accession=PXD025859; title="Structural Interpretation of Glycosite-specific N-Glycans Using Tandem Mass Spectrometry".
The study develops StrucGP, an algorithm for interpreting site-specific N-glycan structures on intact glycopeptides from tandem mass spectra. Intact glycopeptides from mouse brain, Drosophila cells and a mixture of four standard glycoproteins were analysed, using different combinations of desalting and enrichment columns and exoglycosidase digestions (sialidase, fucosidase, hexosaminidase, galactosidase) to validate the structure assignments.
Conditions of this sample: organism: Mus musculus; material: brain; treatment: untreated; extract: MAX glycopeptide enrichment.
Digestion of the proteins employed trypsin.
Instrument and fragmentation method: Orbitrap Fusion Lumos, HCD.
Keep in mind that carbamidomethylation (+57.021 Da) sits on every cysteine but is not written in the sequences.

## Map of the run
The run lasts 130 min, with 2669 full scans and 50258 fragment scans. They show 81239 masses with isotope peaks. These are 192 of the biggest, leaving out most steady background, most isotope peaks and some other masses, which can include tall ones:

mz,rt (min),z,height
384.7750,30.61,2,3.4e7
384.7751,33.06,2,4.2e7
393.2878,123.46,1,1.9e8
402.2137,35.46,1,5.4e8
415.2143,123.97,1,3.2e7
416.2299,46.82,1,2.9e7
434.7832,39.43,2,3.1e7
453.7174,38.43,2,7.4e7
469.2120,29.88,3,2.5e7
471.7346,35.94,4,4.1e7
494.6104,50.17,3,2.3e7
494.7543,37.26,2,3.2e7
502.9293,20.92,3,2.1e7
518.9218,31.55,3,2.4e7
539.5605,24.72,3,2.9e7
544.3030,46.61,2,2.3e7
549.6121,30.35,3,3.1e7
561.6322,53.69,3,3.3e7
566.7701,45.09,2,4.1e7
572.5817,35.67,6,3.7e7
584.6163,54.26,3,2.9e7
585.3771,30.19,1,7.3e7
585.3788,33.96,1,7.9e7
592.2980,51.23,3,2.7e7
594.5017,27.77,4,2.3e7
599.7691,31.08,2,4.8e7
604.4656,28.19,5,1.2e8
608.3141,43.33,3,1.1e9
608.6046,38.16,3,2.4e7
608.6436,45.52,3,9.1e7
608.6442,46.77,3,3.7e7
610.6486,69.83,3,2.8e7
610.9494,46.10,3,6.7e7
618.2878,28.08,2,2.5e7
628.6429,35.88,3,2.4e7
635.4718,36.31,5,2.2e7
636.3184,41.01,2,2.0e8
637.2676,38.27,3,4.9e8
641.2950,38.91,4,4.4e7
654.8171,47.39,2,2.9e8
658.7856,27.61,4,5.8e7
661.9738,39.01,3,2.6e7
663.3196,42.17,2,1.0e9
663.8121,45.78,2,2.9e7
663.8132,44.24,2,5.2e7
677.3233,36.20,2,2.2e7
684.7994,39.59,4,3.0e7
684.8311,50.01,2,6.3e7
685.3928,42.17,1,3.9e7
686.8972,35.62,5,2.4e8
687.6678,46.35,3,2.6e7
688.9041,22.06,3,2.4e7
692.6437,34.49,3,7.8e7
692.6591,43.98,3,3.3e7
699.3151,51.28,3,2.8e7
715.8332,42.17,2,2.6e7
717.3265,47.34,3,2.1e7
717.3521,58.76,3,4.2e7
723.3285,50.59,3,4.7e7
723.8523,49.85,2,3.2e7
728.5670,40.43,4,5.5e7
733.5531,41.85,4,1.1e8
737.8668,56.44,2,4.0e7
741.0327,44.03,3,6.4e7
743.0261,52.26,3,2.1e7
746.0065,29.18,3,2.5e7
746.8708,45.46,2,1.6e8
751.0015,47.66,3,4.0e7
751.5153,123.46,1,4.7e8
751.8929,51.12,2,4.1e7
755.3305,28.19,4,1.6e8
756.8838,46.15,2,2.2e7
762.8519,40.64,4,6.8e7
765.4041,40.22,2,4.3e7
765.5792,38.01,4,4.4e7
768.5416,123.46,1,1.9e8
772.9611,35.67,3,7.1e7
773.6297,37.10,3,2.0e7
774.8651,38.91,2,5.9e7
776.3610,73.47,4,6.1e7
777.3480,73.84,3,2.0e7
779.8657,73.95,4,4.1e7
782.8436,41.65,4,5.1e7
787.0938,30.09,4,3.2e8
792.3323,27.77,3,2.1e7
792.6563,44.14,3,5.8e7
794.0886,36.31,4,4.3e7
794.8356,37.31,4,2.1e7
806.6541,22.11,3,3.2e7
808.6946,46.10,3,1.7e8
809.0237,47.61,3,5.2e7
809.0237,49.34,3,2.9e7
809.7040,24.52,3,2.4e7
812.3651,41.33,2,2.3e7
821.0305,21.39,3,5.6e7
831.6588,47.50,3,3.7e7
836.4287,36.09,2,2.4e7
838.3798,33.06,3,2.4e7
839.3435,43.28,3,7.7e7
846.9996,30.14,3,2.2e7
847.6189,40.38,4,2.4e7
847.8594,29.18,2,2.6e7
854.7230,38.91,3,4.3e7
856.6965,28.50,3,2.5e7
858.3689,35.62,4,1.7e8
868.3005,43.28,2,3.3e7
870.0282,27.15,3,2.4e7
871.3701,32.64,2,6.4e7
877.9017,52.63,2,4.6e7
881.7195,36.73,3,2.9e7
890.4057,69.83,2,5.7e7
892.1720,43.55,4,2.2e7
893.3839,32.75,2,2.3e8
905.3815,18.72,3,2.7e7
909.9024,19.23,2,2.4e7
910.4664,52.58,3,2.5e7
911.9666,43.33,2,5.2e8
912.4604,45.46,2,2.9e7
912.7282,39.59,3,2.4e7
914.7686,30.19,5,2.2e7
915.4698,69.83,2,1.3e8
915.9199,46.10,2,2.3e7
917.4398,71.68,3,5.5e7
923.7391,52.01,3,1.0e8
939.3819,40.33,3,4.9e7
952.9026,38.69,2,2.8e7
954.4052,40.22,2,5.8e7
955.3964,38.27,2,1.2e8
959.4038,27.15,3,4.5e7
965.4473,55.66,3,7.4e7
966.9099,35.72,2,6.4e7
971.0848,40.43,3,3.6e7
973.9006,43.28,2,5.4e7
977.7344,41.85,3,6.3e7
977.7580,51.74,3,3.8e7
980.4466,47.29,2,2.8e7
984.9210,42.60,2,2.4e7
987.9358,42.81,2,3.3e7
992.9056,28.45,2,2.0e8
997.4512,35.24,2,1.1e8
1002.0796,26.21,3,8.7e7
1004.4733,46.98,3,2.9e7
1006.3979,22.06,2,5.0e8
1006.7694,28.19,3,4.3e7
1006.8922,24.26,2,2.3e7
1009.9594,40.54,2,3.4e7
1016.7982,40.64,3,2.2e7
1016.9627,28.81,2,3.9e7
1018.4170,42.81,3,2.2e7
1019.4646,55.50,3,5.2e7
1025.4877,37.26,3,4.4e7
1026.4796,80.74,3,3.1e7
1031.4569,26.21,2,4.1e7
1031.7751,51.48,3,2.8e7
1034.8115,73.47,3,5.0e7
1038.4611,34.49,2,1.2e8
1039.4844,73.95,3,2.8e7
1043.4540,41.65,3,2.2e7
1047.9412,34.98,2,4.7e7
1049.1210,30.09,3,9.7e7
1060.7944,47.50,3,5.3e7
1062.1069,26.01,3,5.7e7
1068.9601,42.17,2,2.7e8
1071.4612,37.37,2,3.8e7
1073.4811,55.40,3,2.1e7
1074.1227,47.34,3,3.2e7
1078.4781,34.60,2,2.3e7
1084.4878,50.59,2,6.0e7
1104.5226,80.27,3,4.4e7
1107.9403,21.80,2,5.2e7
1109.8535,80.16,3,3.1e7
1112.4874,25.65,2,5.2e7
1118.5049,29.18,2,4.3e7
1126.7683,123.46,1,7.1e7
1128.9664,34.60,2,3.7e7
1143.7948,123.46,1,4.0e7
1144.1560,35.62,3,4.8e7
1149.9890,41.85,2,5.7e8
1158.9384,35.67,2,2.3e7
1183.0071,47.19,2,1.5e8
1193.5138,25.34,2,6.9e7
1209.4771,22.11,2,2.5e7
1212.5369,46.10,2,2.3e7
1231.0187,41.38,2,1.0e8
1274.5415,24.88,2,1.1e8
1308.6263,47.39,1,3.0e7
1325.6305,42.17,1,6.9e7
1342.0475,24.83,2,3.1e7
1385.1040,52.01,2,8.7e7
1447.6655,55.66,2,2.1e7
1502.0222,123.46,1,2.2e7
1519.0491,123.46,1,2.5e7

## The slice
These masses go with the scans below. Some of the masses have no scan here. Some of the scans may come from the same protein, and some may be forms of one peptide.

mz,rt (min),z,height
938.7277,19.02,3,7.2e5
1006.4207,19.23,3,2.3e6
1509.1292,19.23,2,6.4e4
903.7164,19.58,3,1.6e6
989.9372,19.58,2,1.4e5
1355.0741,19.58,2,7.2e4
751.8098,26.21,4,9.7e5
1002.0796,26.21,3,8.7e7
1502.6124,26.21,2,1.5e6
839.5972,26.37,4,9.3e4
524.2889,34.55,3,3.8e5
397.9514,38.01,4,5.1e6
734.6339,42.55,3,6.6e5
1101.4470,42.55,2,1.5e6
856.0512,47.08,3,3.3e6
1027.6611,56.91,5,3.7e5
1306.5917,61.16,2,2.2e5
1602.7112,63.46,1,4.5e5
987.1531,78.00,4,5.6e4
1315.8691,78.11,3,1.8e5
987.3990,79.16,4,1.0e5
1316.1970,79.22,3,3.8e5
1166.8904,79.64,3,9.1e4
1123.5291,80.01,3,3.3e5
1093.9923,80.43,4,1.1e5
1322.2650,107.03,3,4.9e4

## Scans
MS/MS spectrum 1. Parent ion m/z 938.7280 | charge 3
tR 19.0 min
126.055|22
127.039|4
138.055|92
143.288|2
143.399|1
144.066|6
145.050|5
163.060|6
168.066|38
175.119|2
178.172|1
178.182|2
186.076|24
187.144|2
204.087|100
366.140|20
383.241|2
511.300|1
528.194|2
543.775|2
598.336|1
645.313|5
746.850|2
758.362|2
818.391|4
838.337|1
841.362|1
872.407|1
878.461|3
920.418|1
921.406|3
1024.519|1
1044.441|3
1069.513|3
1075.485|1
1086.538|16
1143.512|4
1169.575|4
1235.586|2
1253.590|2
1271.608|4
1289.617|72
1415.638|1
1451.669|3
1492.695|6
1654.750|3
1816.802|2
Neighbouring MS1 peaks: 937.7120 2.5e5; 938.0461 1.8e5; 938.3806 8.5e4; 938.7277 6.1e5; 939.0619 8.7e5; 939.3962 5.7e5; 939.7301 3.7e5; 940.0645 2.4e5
Ion assignments:
383.241 y3
511.300 y5
598.336 y6
758.362 y7
872.407 y8
841.362 b8
187.144 a2
138.055 oxonium HexNAc fragment
144.066 oxonium HexNAc fragment
168.066 oxonium HexNAc-2H2O
186.076 oxonium HexNAc-H2O
204.087 oxonium HexNAc
366.140 oxonium HexHexNAc
528.194 oxonium Hex2HexNAc
543.775 Y0²⁺
645.313 Y1²⁺
746.850 Y2²⁺
1086.538 Y0
1289.617 Y1
1492.695 Y2
1654.750 Y3
1816.802 Y4
Possible sequences:
- TLNCSGAHVK, glycosylated (about 1728 Da of glycan, composition uncertain) | good
Source protein: Disintegrin and metalloproteinase domain-containing protein 22 (Adam22, Q9R1V6)

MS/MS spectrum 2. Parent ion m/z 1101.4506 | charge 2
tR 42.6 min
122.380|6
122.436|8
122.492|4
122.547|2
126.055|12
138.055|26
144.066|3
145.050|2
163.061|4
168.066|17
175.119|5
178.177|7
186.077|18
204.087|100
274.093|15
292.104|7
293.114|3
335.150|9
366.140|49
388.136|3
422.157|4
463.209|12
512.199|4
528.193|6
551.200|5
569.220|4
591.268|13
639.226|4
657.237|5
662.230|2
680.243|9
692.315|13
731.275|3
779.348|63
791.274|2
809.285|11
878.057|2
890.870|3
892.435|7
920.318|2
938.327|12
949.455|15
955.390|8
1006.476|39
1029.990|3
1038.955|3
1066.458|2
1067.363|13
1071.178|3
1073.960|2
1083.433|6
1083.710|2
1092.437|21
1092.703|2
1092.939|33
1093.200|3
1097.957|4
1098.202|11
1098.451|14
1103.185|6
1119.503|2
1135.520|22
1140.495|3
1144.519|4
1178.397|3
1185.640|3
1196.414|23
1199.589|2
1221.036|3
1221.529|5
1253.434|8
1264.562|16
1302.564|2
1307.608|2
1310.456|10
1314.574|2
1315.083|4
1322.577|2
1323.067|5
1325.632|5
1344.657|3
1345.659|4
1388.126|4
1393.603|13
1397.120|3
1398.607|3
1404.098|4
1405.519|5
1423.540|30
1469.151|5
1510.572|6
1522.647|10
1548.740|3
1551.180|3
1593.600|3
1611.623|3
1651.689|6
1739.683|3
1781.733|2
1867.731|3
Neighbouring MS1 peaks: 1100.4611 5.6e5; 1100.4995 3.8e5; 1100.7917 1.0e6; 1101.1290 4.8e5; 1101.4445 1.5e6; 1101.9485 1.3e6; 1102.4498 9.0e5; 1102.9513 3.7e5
Ion assignments:
175.119 y1
335.150 y2
463.209 y3
591.268 y4
692.315 y5
779.348 y6
892.435 y7
949.455 y8
1006.476 y9
1135.520 y10
1264.562 y11
1393.603 y12
1522.647 y13
1651.689 y14
890.870 y15²⁺
955.390 y16²⁺
293.114 b2
422.157 b3
551.200 b4
680.243 b5
809.285 b6
938.327 b7
1067.363 b8
1196.414 b9
1253.434 b10
1310.456 b11
1423.540 b12
1510.572 b13
1611.623 b14
1739.683 b15
1867.731 b16
662.230 b5-H2O
791.274 b6-H2O
920.318 b7-H2O
1178.397 b9-H2O
1405.519 b12-H2O
1593.600 b14-H2O
1092.437 prec-H2O²⁺
1092.939 prec-NH3²⁺
388.136 int. EEE
Possible sequences:
- YEEEEEEEEGGISTQQCR | firm
Source protein: Prickle-like protein 2 (Prickle2, Q80Y24)

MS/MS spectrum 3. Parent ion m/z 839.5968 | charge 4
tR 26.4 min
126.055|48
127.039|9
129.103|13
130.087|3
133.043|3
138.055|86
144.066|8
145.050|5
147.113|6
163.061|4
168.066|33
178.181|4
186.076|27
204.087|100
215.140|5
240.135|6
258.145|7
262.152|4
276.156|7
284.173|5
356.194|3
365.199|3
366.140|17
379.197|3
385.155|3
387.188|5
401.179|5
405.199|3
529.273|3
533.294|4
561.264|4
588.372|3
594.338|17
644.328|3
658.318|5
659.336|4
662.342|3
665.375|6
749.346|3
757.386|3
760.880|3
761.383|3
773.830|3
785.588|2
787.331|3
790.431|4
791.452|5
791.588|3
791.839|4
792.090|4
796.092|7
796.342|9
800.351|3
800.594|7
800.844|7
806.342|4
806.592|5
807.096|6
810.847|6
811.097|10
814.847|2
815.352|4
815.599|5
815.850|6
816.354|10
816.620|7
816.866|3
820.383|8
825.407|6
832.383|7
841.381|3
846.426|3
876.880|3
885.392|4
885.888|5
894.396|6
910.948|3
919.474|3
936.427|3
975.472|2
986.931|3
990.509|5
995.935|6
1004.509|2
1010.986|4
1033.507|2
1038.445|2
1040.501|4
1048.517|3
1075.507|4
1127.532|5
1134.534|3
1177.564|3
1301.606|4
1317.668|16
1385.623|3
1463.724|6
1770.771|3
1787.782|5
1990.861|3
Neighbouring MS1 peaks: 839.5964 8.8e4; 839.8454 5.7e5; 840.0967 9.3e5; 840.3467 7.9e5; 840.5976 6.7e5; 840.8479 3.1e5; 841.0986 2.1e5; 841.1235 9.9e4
Ion assignments:
147.113 y1
284.173 y2
594.338 y5
665.375 y6
825.407 y7
1040.501 y9
1127.532 y10
1385.623 y13
129.103 y1-H2O
130.087 y1-NH3
385.155 b3-H2O
215.140 a2
138.055 oxonium HexNAc fragment
144.066 oxonium HexNAc fragment
168.066 oxonium HexNAc-2H2O
186.076 oxonium HexNAc-H2O
204.087 oxonium HexNAc
366.140 oxonium HexHexNAc
894.396 Y0²⁺
995.935 Y1²⁺
1787.782 Y0
1990.861 Y1
133.043 immonium C(cam)
Possible sequences:
- EICSGNSSQCAPNVHK plus an N-glycan near 1566 Da; its composition is open, taking the precursor as the M+2 isotope peak | good
Source protein: Disintegrin and metalloproteinase domain-containing protein 22 (Adam22, Q9R1V6)

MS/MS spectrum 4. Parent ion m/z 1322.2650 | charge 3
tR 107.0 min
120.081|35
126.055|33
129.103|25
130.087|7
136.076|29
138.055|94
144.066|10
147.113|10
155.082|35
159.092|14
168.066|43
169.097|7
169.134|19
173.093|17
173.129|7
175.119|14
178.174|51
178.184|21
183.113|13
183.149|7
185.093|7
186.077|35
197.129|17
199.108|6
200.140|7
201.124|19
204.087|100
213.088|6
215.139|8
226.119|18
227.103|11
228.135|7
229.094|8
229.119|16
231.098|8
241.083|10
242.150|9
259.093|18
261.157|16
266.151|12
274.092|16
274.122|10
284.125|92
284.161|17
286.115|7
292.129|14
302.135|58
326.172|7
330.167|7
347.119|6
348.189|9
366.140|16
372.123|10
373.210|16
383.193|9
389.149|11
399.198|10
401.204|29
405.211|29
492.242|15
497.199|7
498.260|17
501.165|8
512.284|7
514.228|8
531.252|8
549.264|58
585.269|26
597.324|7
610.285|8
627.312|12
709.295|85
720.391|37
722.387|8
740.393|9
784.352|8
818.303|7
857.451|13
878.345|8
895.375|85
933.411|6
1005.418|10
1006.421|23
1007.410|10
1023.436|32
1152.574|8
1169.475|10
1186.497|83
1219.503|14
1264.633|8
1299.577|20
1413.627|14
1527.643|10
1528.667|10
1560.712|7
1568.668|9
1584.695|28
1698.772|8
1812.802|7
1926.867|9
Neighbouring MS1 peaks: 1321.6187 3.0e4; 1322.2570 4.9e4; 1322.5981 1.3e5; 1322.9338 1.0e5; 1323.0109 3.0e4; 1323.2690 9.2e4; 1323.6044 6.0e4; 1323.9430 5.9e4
Ion assignments:
147.113 y1
261.157 y2
348.189 y3
405.211 y4
492.242 y5
549.264 y6
709.295 y7
895.375 y8
1023.436 y9
1186.497 y10
1299.577 y11
1413.627 y12
1584.695 y14
1812.802 y16
173.093 b2
302.135 b3
401.204 b4
498.260 b5
597.324 b6
129.103 y1-H2O
130.087 y1-NH3
531.252 y6-H2O
878.345 y8-NH3
1005.418 y9-H2O
1169.475 y10-NH3
155.082 b2-H2O
284.125 b3-H2O
383.193 b4-H2O
373.210 a4
169.134 int. VP-CO
197.129 int. VP
200.140 int. NI-CO
201.124 int. EV-CO
213.088 int. TE-H2O
228.135 int. NI
229.094 int. NN
229.119 int. EV
231.098 int. TE
266.151 int. PVS-H2O
274.122 int. SW
284.161 int. PVS
286.115 int. NNG
292.129 int. YQ
326.172 int. EVP
330.167 int. TEV
347.119 int. WC
389.149 int. SWD
399.198 int. LGNN
585.269 int. PVSWD
120.081 immonium F
136.076 immonium Y
159.092 immonium W
Possible sequences:
- ATEVPVSWDSFNNGDCFILDLGNNIYQWCGSGSNK | firm
Source protein: Gelsolin (Gsn, P13020)

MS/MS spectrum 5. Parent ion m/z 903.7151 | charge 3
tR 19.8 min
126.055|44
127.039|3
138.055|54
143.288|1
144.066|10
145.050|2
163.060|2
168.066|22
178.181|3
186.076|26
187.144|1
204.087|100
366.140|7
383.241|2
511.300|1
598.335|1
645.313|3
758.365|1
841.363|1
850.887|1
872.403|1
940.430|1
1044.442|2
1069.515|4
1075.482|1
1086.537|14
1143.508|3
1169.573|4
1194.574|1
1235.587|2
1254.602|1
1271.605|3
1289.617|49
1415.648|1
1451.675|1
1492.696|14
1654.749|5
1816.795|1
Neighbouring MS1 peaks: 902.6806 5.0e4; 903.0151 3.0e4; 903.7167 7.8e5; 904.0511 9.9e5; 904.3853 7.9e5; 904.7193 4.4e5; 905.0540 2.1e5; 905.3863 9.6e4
Ion assignments:
383.241 y3
511.300 y5
598.335 y6
758.365 y7
872.403 y8
841.363 b8
940.430 b9
187.144 a2
138.055 oxonium HexNAc fragment
144.066 oxonium HexNAc fragment
168.066 oxonium HexNAc-2H2O
186.076 oxonium HexNAc-H2O
204.087 oxonium HexNAc
366.140 oxonium HexHexNAc
645.313 Y1²⁺
1086.537 Y0
1289.617 Y1
1492.696 Y2
1654.749 Y3
1816.795 Y4
Possible sequences:
- TLN[Glycan:HexNAc4Hex5]CSGAHVK | good
Source protein: Disintegrin and metalloproteinase domain-containing protein 22 (Adam22, Q9R1V6)

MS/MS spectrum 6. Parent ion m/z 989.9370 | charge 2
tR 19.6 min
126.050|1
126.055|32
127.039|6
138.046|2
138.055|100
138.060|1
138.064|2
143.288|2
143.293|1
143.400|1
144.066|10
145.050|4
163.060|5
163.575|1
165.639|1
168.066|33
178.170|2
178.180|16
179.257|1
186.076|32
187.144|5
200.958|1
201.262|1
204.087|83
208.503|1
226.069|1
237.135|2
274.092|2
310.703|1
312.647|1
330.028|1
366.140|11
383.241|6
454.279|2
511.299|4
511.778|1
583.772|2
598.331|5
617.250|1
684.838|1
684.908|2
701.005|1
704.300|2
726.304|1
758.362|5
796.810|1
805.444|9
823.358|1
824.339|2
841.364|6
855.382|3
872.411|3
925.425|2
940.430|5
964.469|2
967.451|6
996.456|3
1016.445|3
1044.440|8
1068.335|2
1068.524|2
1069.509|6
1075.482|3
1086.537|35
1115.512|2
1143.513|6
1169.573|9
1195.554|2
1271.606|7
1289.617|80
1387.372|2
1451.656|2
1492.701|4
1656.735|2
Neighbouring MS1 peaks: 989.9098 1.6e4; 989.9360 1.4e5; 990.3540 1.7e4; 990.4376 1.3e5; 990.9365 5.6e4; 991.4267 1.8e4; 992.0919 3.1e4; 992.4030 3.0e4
Ion assignments:
383.241 y3
454.279 y4
511.299 y5
598.331 y6
758.362 y7
872.411 y8
704.300 b7
841.364 b8
940.430 b9
855.382 y8-NH3
823.358 b8-H2O
824.339 b8-NH3
187.144 a2
138.055 oxonium HexNAc fragment
144.066 oxonium HexNAc fragment
168.066 oxonium HexNAc-2H2O
186.076 oxonium HexNAc-H2O
204.087 oxonium HexNAc
366.140 oxonium HexHexNAc
1086.537 Y0
1289.617 Y1
1492.701 Y2
237.135 int. HV
Possible sequences:
- TLN[Glycan:HexNAc2Hex3]CSGAHVK | good
Source protein: Disintegrin and metalloproteinase domain-containing protein 22 (Adam22, Q9R1V6)

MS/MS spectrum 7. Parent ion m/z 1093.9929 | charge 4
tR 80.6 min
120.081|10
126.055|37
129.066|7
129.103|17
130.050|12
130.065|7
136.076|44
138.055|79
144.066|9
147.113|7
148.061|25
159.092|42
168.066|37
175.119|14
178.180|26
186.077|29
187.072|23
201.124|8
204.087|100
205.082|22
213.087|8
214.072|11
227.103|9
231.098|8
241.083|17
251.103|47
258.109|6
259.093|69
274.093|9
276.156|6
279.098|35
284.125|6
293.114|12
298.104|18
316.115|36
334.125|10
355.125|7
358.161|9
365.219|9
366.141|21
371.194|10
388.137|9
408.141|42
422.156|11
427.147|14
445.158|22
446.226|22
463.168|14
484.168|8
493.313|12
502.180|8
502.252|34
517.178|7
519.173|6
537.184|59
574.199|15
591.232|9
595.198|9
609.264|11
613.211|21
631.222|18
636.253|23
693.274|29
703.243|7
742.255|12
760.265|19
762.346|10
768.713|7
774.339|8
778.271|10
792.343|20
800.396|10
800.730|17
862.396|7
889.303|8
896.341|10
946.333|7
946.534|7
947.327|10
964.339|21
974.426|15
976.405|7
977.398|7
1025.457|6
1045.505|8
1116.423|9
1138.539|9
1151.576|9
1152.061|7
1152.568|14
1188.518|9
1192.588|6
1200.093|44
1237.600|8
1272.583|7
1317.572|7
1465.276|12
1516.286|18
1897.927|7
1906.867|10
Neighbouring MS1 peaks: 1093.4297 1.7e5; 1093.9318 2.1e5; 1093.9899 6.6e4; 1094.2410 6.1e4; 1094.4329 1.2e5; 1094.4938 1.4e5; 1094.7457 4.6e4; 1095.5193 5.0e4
Ion assignments:
147.113 y1
276.156 y2
502.252 y4
862.396 y7
1025.457 y8
1188.518 y9
1906.867 y15
1151.576 y19²⁺
1200.093 y20²⁺
800.396 y20³⁺
129.103 y1-H2O
258.109 b3-H2O
136.076 immonium Y
159.092 immonium W
800.730 y20³⁺ 13C
Possible sequences:
- SSTSDDDSGCALEEYAWVPPGLKPEQVHQYYSCLPEEK selected as M+1 | tentative
Source protein: Prickle-like protein 2 (Prickle2, Q80Y24), if the peptide is right

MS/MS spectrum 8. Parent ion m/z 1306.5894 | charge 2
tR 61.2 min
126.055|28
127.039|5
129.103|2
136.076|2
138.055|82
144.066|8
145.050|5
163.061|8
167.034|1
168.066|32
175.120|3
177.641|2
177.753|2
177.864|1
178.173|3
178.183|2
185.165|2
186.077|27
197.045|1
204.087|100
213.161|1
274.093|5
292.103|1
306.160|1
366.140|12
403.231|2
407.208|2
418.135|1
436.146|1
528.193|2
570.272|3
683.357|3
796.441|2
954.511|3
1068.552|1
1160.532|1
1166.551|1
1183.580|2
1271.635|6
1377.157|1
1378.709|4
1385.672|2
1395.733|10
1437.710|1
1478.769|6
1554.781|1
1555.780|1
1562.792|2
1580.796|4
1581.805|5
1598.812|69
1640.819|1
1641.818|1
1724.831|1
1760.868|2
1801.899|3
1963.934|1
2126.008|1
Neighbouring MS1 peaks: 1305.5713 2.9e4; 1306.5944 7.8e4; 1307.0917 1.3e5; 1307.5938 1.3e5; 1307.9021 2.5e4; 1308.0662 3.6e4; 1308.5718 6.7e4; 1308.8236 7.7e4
Ion assignments:
175.120 y1
306.160 y2
407.208 y3
570.272 y4
683.357 y5
796.441 y6
954.511 y8
1068.552 y9
1183.580 y10
213.161 b2
1166.551 y10-NH3
185.165 a2
138.055 oxonium HexNAc fragment
144.066 oxonium HexNAc fragment
168.066 oxonium HexNAc-2H2O
186.077 oxonium HexNAc-H2O
204.087 oxonium HexNAc
366.140 oxonium HexHexNAc
528.193 oxonium Hex2HexNAc
1395.733 Y0
1598.812 Y1
1801.899 Y2
1963.934 Y3
2126.008 Y4
136.076 immonium Y
Possible sequences:
- LVDNGTLLYTMR plus an N-glycan near 1216 Da; its composition is open | good
Source protein: Gamma-aminobutyric acid receptor subunit alpha-3 (Gabra3, P26049)

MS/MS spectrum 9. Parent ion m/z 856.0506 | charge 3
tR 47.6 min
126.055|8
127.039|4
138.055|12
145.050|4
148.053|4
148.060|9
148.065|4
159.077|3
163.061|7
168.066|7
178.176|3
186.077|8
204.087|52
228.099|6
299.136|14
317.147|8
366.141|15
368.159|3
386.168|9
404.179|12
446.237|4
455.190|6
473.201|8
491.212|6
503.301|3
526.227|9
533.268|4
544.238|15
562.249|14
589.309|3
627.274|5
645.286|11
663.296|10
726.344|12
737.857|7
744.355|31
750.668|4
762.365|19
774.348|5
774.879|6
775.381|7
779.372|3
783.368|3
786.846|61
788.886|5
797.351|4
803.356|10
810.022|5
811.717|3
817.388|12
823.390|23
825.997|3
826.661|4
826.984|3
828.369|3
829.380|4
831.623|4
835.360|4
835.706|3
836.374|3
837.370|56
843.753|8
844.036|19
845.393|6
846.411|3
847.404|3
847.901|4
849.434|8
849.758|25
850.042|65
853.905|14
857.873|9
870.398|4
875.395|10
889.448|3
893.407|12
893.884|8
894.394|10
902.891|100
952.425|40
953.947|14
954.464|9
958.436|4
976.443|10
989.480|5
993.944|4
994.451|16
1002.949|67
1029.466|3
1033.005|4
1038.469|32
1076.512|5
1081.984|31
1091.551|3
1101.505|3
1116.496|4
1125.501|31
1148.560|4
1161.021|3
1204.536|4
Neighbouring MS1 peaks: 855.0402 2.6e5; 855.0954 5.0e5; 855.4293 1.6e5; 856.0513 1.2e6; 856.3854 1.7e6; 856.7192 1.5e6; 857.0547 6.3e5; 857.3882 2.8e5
Ion assignments:
446.237 y4
845.393 y7
1038.469 y18²⁺
1081.984 y19²⁺
1125.501 y20²⁺
1161.021 y21²⁺
774.348 y21³⁺
1204.536 y22²⁺
803.356 y22³⁺
159.077 b2
317.147 b4
404.179 b5
491.212 b6
828.369 y7-NH3
1029.466 y18-H2O²⁺
1116.496 y20-H2O²⁺
228.099 b3-H2O
299.136 b4-H2O
386.168 b5-H2O
473.201 b6-H2O
850.042 prec-H2O³⁺
Possible sequences:
- GTSASSQEESMENRGGLHDFSPSR | good
Source protein: Rabphilin-3A (RPH3A, A0A8V0ZLT2, Gallus gallus)

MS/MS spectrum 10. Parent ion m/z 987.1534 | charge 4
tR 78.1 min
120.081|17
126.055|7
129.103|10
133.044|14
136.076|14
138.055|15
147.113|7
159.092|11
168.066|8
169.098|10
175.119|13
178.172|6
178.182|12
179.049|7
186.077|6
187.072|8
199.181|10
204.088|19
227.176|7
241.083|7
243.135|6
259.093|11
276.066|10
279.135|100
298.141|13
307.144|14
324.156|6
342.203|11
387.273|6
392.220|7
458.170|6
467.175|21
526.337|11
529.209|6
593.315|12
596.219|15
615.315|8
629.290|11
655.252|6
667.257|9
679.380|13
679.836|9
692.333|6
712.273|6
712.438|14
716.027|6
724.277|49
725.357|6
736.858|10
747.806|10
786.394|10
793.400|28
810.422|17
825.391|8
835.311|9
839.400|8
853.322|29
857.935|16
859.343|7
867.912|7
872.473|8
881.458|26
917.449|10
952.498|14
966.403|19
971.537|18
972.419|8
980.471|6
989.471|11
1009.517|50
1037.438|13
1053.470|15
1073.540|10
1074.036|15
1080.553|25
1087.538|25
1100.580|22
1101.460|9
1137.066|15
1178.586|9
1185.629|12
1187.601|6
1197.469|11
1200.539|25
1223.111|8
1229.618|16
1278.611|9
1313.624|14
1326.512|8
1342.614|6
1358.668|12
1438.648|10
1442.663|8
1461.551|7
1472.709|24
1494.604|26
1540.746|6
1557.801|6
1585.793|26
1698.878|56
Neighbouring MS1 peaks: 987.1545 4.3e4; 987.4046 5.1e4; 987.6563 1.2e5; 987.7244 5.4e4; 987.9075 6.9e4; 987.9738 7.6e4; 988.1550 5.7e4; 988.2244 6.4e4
Ion assignments:
147.113 y1
307.144 y2
467.175 y3
596.219 y4
667.257 y5
724.277 y6
853.322 y7
966.403 y8
1037.438 y9
1197.469 y10
1326.512 y11
1494.604 y13
747.806 y13²⁺
227.176 b2
342.203 b3
1053.470 b10
1200.539 b11
1313.624 b12
1442.663 b13
129.103 y1-H2O
835.311 y7-H2O
655.252 y11-NH3²⁺
199.181 a2
298.141 int. PAE
324.156 int. PPE
458.170 int. PAEC
529.209 int. PAECA
120.081 immonium F
133.044 immonium C(cam)
Possible sequences:
- LLDPPECGNGFIETGEECDCGTPAECALEGAECCK | firm
Source protein: Disintegrin and metalloproteinase domain-containing protein 22 (Adam22, Q9R1V6)
Apparently also in the isolation window: IRDEDKESTFGYVHGVSGPVVTACDM[Oxidation]AGAAMYELVR, 4+, precursor 987.47. Ions: y1 175.119, y3 387.273, b5 629.290, y5 679.380, y6 810.422, y7 881.458, y8 952.498, y9 1009.517, y10 1080.553, y12 1342.614

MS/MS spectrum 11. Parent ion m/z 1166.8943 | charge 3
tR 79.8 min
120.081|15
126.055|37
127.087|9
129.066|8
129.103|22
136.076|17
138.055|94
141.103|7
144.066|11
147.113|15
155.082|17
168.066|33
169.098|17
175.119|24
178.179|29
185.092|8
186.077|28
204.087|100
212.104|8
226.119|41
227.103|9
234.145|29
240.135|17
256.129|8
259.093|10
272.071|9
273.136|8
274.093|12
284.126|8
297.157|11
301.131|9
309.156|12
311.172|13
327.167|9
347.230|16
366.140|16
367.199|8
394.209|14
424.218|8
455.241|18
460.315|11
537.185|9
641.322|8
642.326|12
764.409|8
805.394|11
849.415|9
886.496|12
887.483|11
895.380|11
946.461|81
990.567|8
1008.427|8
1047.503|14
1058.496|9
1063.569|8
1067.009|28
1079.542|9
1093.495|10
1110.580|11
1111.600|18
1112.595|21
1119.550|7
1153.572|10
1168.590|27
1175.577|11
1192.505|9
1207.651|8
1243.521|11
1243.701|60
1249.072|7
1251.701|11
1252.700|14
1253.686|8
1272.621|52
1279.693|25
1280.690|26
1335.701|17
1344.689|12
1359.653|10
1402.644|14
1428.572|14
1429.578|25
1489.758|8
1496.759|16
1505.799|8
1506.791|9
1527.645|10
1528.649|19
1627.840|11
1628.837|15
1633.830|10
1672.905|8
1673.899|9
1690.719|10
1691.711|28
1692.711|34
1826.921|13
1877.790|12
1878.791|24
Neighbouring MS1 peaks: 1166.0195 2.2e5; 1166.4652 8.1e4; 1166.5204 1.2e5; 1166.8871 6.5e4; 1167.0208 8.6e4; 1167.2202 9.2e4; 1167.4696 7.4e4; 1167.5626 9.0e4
Ion assignments:
147.113 y1
234.145 y2
347.230 y3
460.315 y4
1506.791 y16
129.103 y1-H2O
1489.758 y16-NH3
240.135 b2-H2O
311.172 b3-H2O
120.081 immonium F
Possible sequences:
- KEAKSCDCLQ[Deamidated]GFQ[Deamidated]LTHSLGGGTDSGMGTLLISK | speculative
- KEAKSCDCLQ[Deamidated]GFQLTHSLGGGTDSGMGTLLISK selected as M+1 | speculative
- KEAKSCDCLQGFQ[Deamidated]LTHSLGGGTDSGMGTLLISK selected as M+1 | speculative
The 1 Da shift has two readings: isotope or deamidation.
Source protein: Tubulin beta chain (LOC533307, A0ABI0NQK9, Bos taurus), if the peptide is right

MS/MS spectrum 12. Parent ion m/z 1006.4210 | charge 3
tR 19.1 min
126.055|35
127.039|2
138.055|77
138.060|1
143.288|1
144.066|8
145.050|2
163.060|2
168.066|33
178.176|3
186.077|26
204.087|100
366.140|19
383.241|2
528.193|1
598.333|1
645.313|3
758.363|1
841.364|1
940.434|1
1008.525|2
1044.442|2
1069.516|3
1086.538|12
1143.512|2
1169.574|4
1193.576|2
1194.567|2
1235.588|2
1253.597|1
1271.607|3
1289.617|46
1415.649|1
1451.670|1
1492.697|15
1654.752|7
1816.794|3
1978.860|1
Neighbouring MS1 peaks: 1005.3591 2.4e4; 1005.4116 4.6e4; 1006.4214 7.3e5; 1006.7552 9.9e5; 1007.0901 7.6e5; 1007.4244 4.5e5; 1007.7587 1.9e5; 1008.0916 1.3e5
Ion assignments:
383.241 y3
598.333 y6
758.363 y7
841.364 b8
940.434 b9
138.055 oxonium HexNAc fragment
144.066 oxonium HexNAc fragment
168.066 oxonium HexNAc-2H2O
186.077 oxonium HexNAc-H2O
204.087 oxonium HexNAc
366.140 oxonium HexHexNAc
528.193 oxonium Hex2HexNAc
645.313 Y1²⁺
1086.538 Y0
1289.617 Y1
1492.697 Y2
1654.752 Y3
1816.794 Y4
1978.860 Y5
Possible sequences:
- TLNCSGAHVK, glycosylated (about 1931 Da of glycan, composition uncertain) | good
Source protein: Disintegrin and metalloproteinase domain-containing protein 22 (Adam22, Q9R1V6)

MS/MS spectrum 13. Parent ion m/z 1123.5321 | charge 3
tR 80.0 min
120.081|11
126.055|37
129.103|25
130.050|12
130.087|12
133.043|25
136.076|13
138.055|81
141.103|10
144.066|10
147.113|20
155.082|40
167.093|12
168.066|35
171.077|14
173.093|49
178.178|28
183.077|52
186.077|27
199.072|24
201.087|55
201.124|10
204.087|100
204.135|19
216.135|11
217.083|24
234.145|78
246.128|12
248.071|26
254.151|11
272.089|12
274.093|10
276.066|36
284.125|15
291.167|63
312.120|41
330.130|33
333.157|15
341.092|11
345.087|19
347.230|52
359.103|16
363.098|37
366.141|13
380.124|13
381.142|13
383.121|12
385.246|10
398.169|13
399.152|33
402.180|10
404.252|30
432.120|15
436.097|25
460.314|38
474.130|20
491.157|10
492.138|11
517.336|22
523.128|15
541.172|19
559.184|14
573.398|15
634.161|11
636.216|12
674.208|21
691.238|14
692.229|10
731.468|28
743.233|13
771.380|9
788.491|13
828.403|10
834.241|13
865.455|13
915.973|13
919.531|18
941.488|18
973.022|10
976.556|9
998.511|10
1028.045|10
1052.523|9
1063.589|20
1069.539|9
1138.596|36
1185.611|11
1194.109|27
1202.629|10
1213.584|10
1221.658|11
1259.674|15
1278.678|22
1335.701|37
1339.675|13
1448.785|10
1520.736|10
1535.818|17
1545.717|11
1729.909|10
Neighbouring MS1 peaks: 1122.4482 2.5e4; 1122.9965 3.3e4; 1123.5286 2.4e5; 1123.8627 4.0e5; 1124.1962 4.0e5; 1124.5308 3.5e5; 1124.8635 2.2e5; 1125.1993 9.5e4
Ion assignments:
147.113 y1
234.145 y2
347.230 y3
460.314 y4
573.398 y5
731.468 y7
919.531 y9
1339.675 y26²⁺
201.087 b2
129.103 y1-H2O
130.087 y1-NH3
216.135 y2-H2O
1194.109 y24-H2O²⁺
183.077 b2-H2O
173.093 a2
333.157 int. QGF
345.087 int. SCD-H2O
363.098 int. SCD
385.246 int. GTLL
402.180 int. CLQ
436.097 int. CDC
523.128 int. SCDC
120.081 immonium F
133.043 immonium C(cam)
Possible sequences:
- EAKSCDCLQGFQLTHSLGGGTDSGMGTLLISK | good
Source protein: Tubulin beta chain (LOC533307, A0ABI0NQK9, Bos taurus)

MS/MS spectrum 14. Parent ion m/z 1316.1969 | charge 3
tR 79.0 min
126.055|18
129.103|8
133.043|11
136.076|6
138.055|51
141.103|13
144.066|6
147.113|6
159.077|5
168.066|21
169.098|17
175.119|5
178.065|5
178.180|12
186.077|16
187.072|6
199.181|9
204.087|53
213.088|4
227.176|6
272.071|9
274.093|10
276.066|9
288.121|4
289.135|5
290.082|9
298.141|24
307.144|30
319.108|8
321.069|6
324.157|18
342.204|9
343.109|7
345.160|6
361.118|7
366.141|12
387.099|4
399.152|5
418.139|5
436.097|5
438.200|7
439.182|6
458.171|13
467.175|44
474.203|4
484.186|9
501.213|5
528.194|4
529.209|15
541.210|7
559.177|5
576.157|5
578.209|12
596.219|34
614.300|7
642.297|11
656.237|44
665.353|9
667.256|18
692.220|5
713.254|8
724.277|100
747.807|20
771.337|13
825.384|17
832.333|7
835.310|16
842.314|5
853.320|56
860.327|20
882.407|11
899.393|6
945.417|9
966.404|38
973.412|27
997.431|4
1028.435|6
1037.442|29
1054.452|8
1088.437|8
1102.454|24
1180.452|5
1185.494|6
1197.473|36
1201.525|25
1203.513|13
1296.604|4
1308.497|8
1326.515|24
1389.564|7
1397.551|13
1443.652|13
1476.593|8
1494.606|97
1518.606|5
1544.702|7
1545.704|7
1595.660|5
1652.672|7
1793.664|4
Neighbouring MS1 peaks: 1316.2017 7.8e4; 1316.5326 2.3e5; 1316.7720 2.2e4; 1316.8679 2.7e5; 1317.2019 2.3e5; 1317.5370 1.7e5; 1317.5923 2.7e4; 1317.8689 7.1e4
Compared with scan 10, the neutral mass is about 0.98 Da heavier. Recurring here: scan 10's y6, y7, y8, y9, y10, y11, y13 and y13²⁺. Moved by the same mass: scan 10's b10 to 1054.452, b11 to 1201.525, b13 to 1443.652.
Ion assignments:
147.113 y1
307.144 y2
467.175 y3
596.219 y4
667.256 y5
724.277 y6
853.320 y7
966.404 y8
1037.442 y9
1197.473 y10
1326.515 y11
1397.551 y12
1494.606 y13
747.807 y13²⁺
1595.660 y14
1652.672 y15
227.176 b2
342.204 b3
665.353 b6
825.384 b7
882.407 b8
997.431 b9
1054.452 b10
1201.525 b11
1443.652 b13
1544.702 b14
129.103 y1-H2O
289.135 y2-H2O
578.209 y4-H2O
835.310 y7-H2O
1180.452 y10-NH3
1308.497 y11-H2O
1476.593 y13-H2O
1296.604 b12-H2O
199.181 a2
141.103 int. PA-CO
159.077 int. TG
169.098 int. PA
187.072 int. GE
213.088 int. DP
272.071 int. EC-H2O
276.066 int. CD
288.121 int. ETG
290.082 int. EC
298.141 int. PAE
319.108 int. CGT
321.069 int. CC
324.157 int. PPE
343.109 int. AEC-H2O
345.160 int. CAL
361.118 int. AEC
418.139 int. GAEC
436.097 int. CDC
439.182 int. DPPE
458.171 int. PAEC
474.203 int. ECAL
484.186 int. PPEC
529.209 int. PAECA
541.210 int. PPECG
642.297 int. PAECAL
656.237 int. PPECGN[Deamidated]
133.043 immonium C(cam)
1545.704 b14 13C
Possible sequences:
- LLDPPECGN[Deamidated]GFIETGEECDCGTPAECALEGAECCK | firm
Source protein: Disintegrin and metalloproteinase domain-containing protein 22 (Adam22, Q9R1V6)

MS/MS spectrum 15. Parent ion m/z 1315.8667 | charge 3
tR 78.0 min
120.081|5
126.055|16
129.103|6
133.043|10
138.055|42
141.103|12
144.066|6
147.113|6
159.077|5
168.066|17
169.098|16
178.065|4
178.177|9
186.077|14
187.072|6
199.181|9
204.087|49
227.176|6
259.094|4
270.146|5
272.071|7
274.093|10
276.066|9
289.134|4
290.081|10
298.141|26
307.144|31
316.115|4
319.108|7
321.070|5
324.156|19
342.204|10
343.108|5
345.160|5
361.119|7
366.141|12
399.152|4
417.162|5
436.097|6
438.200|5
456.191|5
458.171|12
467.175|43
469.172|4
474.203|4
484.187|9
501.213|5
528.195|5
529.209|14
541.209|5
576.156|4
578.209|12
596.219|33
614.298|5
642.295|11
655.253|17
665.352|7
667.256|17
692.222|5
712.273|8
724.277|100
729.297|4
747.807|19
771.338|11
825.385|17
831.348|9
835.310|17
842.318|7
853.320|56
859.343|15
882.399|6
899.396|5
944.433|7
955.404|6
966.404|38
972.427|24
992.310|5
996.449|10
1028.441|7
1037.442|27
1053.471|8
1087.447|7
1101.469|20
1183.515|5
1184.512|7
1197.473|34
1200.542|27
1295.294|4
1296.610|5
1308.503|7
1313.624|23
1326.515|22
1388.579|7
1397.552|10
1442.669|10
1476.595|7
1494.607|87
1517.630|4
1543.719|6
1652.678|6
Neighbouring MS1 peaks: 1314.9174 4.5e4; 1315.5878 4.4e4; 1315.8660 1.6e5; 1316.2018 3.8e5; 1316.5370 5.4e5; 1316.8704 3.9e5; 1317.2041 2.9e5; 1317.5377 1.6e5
The same neutral mass as scan 10, in a different charge state and at about the same time. The peaks in common include scan 10's y6, y7, y8, y9, y10, y11, y13 and y13²⁺.
Ion assignments:
147.113 y1
307.144 y2
467.175 y3
596.219 y4
667.256 y5
724.277 y6
853.320 y7
966.404 y8
1037.442 y9
1197.473 y10
1326.515 y11
1397.552 y12
1494.607 y13
747.807 y13²⁺
1652.678 y15
227.176 b2
342.204 b3
665.352 b6
825.385 b7
882.399 b8
996.449 b9
1053.471 b10
1200.542 b11
1313.624 b12
1442.669 b13
1543.719 b14
129.103 y1-H2O
289.134 y2-H2O
578.209 y4-H2O
835.310 y7-H2O
1308.503 y11-H2O
655.253 y11-NH3²⁺
1476.595 y13-H2O
1183.515 b11-NH3
199.181 a2
141.103 int. PA-CO
159.077 int. TG
169.098 int. PA
187.072 int. GE
259.094 int. EE
270.146 int. TPA
272.071 int. EC-H2O
276.066 int. CD
290.081 int. EC
298.141 int. PAE
316.115 int. GEE
319.108 int. CGT
321.070 int. CC
324.156 int. PPE
343.108 int. AEC-H2O
345.160 int. CAL
361.119 int. AEC
417.162 int. ETGE
436.097 int. CDC
458.171 int. PAEC
474.203 int. ECAL
484.187 int. PPEC
529.209 int. PAECA
541.209 int. PPECG
642.295 int. PAECAL
120.081 immonium F
133.043 immonium C(cam)
1184.512 b11-NH3 13C
Possible sequences:
- LLDPPECGNGFIETGEECDCGTPAECALEGAECCK | firm
Source protein: Disintegrin and metalloproteinase domain-containing protein 22 (Adam22, Q9R1V6)

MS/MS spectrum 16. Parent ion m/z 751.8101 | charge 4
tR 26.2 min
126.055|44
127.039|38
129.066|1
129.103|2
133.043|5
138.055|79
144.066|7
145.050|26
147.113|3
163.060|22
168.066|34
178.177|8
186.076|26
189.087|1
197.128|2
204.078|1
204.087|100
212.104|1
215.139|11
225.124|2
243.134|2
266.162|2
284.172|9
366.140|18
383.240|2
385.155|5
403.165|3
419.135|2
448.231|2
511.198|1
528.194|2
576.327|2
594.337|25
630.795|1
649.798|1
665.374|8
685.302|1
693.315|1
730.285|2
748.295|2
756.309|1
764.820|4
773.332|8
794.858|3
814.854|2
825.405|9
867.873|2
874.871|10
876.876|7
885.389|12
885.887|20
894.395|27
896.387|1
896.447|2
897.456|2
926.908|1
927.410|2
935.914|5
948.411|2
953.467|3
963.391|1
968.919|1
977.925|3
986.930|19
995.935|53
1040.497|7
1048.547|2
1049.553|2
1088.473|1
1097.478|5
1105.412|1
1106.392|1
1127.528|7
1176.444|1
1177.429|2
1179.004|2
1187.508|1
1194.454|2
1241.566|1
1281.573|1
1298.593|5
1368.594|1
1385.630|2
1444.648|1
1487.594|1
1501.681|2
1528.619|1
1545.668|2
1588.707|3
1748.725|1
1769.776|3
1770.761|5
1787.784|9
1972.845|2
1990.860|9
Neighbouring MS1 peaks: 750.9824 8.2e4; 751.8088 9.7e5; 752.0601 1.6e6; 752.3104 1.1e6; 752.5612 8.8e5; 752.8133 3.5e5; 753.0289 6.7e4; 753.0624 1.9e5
Ion assignments:
147.113 y1
284.172 y2
383.240 y3
594.337 y5
665.374 y6
825.405 y7
953.467 y8
1040.497 y9
1127.528 y10
1241.566 y11
1298.593 y12
649.798 y12²⁺
1385.630 y13
693.315 y13²⁺
1545.668 y14
773.332 y14²⁺
243.134 b2
403.165 b3
748.295 b7
963.391 b9
1194.454 b11
129.103 y1-H2O
266.162 y2-H2O
1281.573 y12-NH3
1368.594 y13-NH3
1528.619 y14-NH3
764.820 y14-NH3²⁺
225.124 b2-H2O
385.155 b3-H2O
730.285 b7-H2O
1105.412 b10-H2O
1106.392 b10-NH3
1176.444 b11-H2O
1177.429 b11-NH3
1487.594 b14-NH3
215.139 a2
138.055 oxonium HexNAc fragment
144.066 oxonium HexNAc fragment
168.066 oxonium HexNAc-2H2O
186.076 oxonium HexNAc-H2O
204.087 oxonium HexNAc
366.140 oxonium HexHexNAc
528.194 oxonium Hex2HexNAc
894.395 Y0²⁺
995.935 Y1²⁺
1097.478 Y2²⁺
1787.784 Y0
1990.860 Y1
212.104 int. PN
419.135 int. CSGN
448.231 int. PNVH
133.043 immonium C(cam)
Possible sequences:
- EICSGN[Glycan:HexNAc2Hex5]SSQCAPNVHK | good
Source protein: Disintegrin and metalloproteinase domain-containing protein 22 (Adam22, Q9R1V6)

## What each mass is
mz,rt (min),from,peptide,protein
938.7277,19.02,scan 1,TLNCSGAHVK carrying about 1728 Da of N-glycan of unsettled composition,Adam22
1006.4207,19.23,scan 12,TLNCSGAHVK carrying about 1931 Da of N-glycan of unsettled composition,Adam22
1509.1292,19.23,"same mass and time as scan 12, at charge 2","TLNCSGAHVK with an N-glycan of about 1931 Da, composition not settled",Adam22
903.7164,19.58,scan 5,TLN[Glycan:HexNAc4Hex5]CSGAHVK,Adam22
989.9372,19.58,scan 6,TLN[Glycan:HexNAc2Hex3]CSGAHVK,Adam22
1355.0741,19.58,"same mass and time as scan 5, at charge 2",TLN[Glycan:HexNAc4Hex5]CSGAHVK,Adam22
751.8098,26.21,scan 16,EICSGN[Glycan:HexNAc2Hex5]SSQCAPNVHK,Adam22
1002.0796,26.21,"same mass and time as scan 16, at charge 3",EICSGN[Glycan:HexNAc2Hex5]SSQCAPNVHK,Adam22
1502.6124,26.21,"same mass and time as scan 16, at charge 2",EICSGN[Glycan:HexNAc2Hex5]SSQCAPNVHK,Adam22
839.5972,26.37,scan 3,"EICSGNSSQCAPNVHK carrying about 1566 Da of N-glycan of unsettled composition, taking the precursor as the M+2 isotope peak",Adam22
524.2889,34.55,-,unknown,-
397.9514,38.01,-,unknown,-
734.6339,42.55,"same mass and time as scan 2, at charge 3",YEEEEEEEEGGISTQQCR,Prickle2
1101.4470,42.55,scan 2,YEEEEEEEEGGISTQQCR,Prickle2
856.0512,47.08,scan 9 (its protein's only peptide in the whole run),GTSASSQEESMENRGGLHDFSPSR,RPH3A (rests on one peptide)
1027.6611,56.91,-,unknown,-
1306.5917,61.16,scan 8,"LVDNGTLLYTMR with an N-glycan of about 1216 Da, composition not settled",Gabra3
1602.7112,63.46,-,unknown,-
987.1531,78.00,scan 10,LLDPPECGNGFIETGEECDCGTPAECALEGAECCK,Adam22
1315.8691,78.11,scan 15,LLDPPECGNGFIETGEECDCGTPAECALEGAECCK,Adam22
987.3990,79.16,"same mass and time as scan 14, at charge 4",LLDPPECGN[Deamidated]GFIETGEECDCGTPAECALEGAECCK,Adam22
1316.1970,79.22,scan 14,LLDPPECGN[Deamidated]GFIETGEECDCGTPAECALEGAECCK,Adam22
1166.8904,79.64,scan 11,KEAKSCDCLQ[Deamidated]GFQ[Deamidated]LTHSLGGGTDSGMGTLLISK (only a guess),"Tubulin beta chain (A0ABI0NQK9), if the peptide is right"
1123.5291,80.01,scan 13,EAKSCDCLQGFQLTHSLGGGTDSGMGTLLISK,Tubulin beta chain (A0ABI0NQK9)
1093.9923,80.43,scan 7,SSTSDDDSGCALEEYAWVPPGLKPEQVHQYYSCLPEEK selected as M+1 (uncertain),"Prickle2, if the peptide is right"
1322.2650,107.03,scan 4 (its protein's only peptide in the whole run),ATEVPVSWDSFNNGDCFILDLGNNIYQWCGSGSNK,Gsn (rests on one peptide)

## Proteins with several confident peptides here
- Scans 1, 3, 5, 6, 10, 12, 14, 15 and 16: 3 peptides of Disintegrin and metalloproteinase domain-containing protein 22 (Adam22, Q9R1V6). These scans cover residues 439-473, 512-527 and 630-639 of its 904 residues.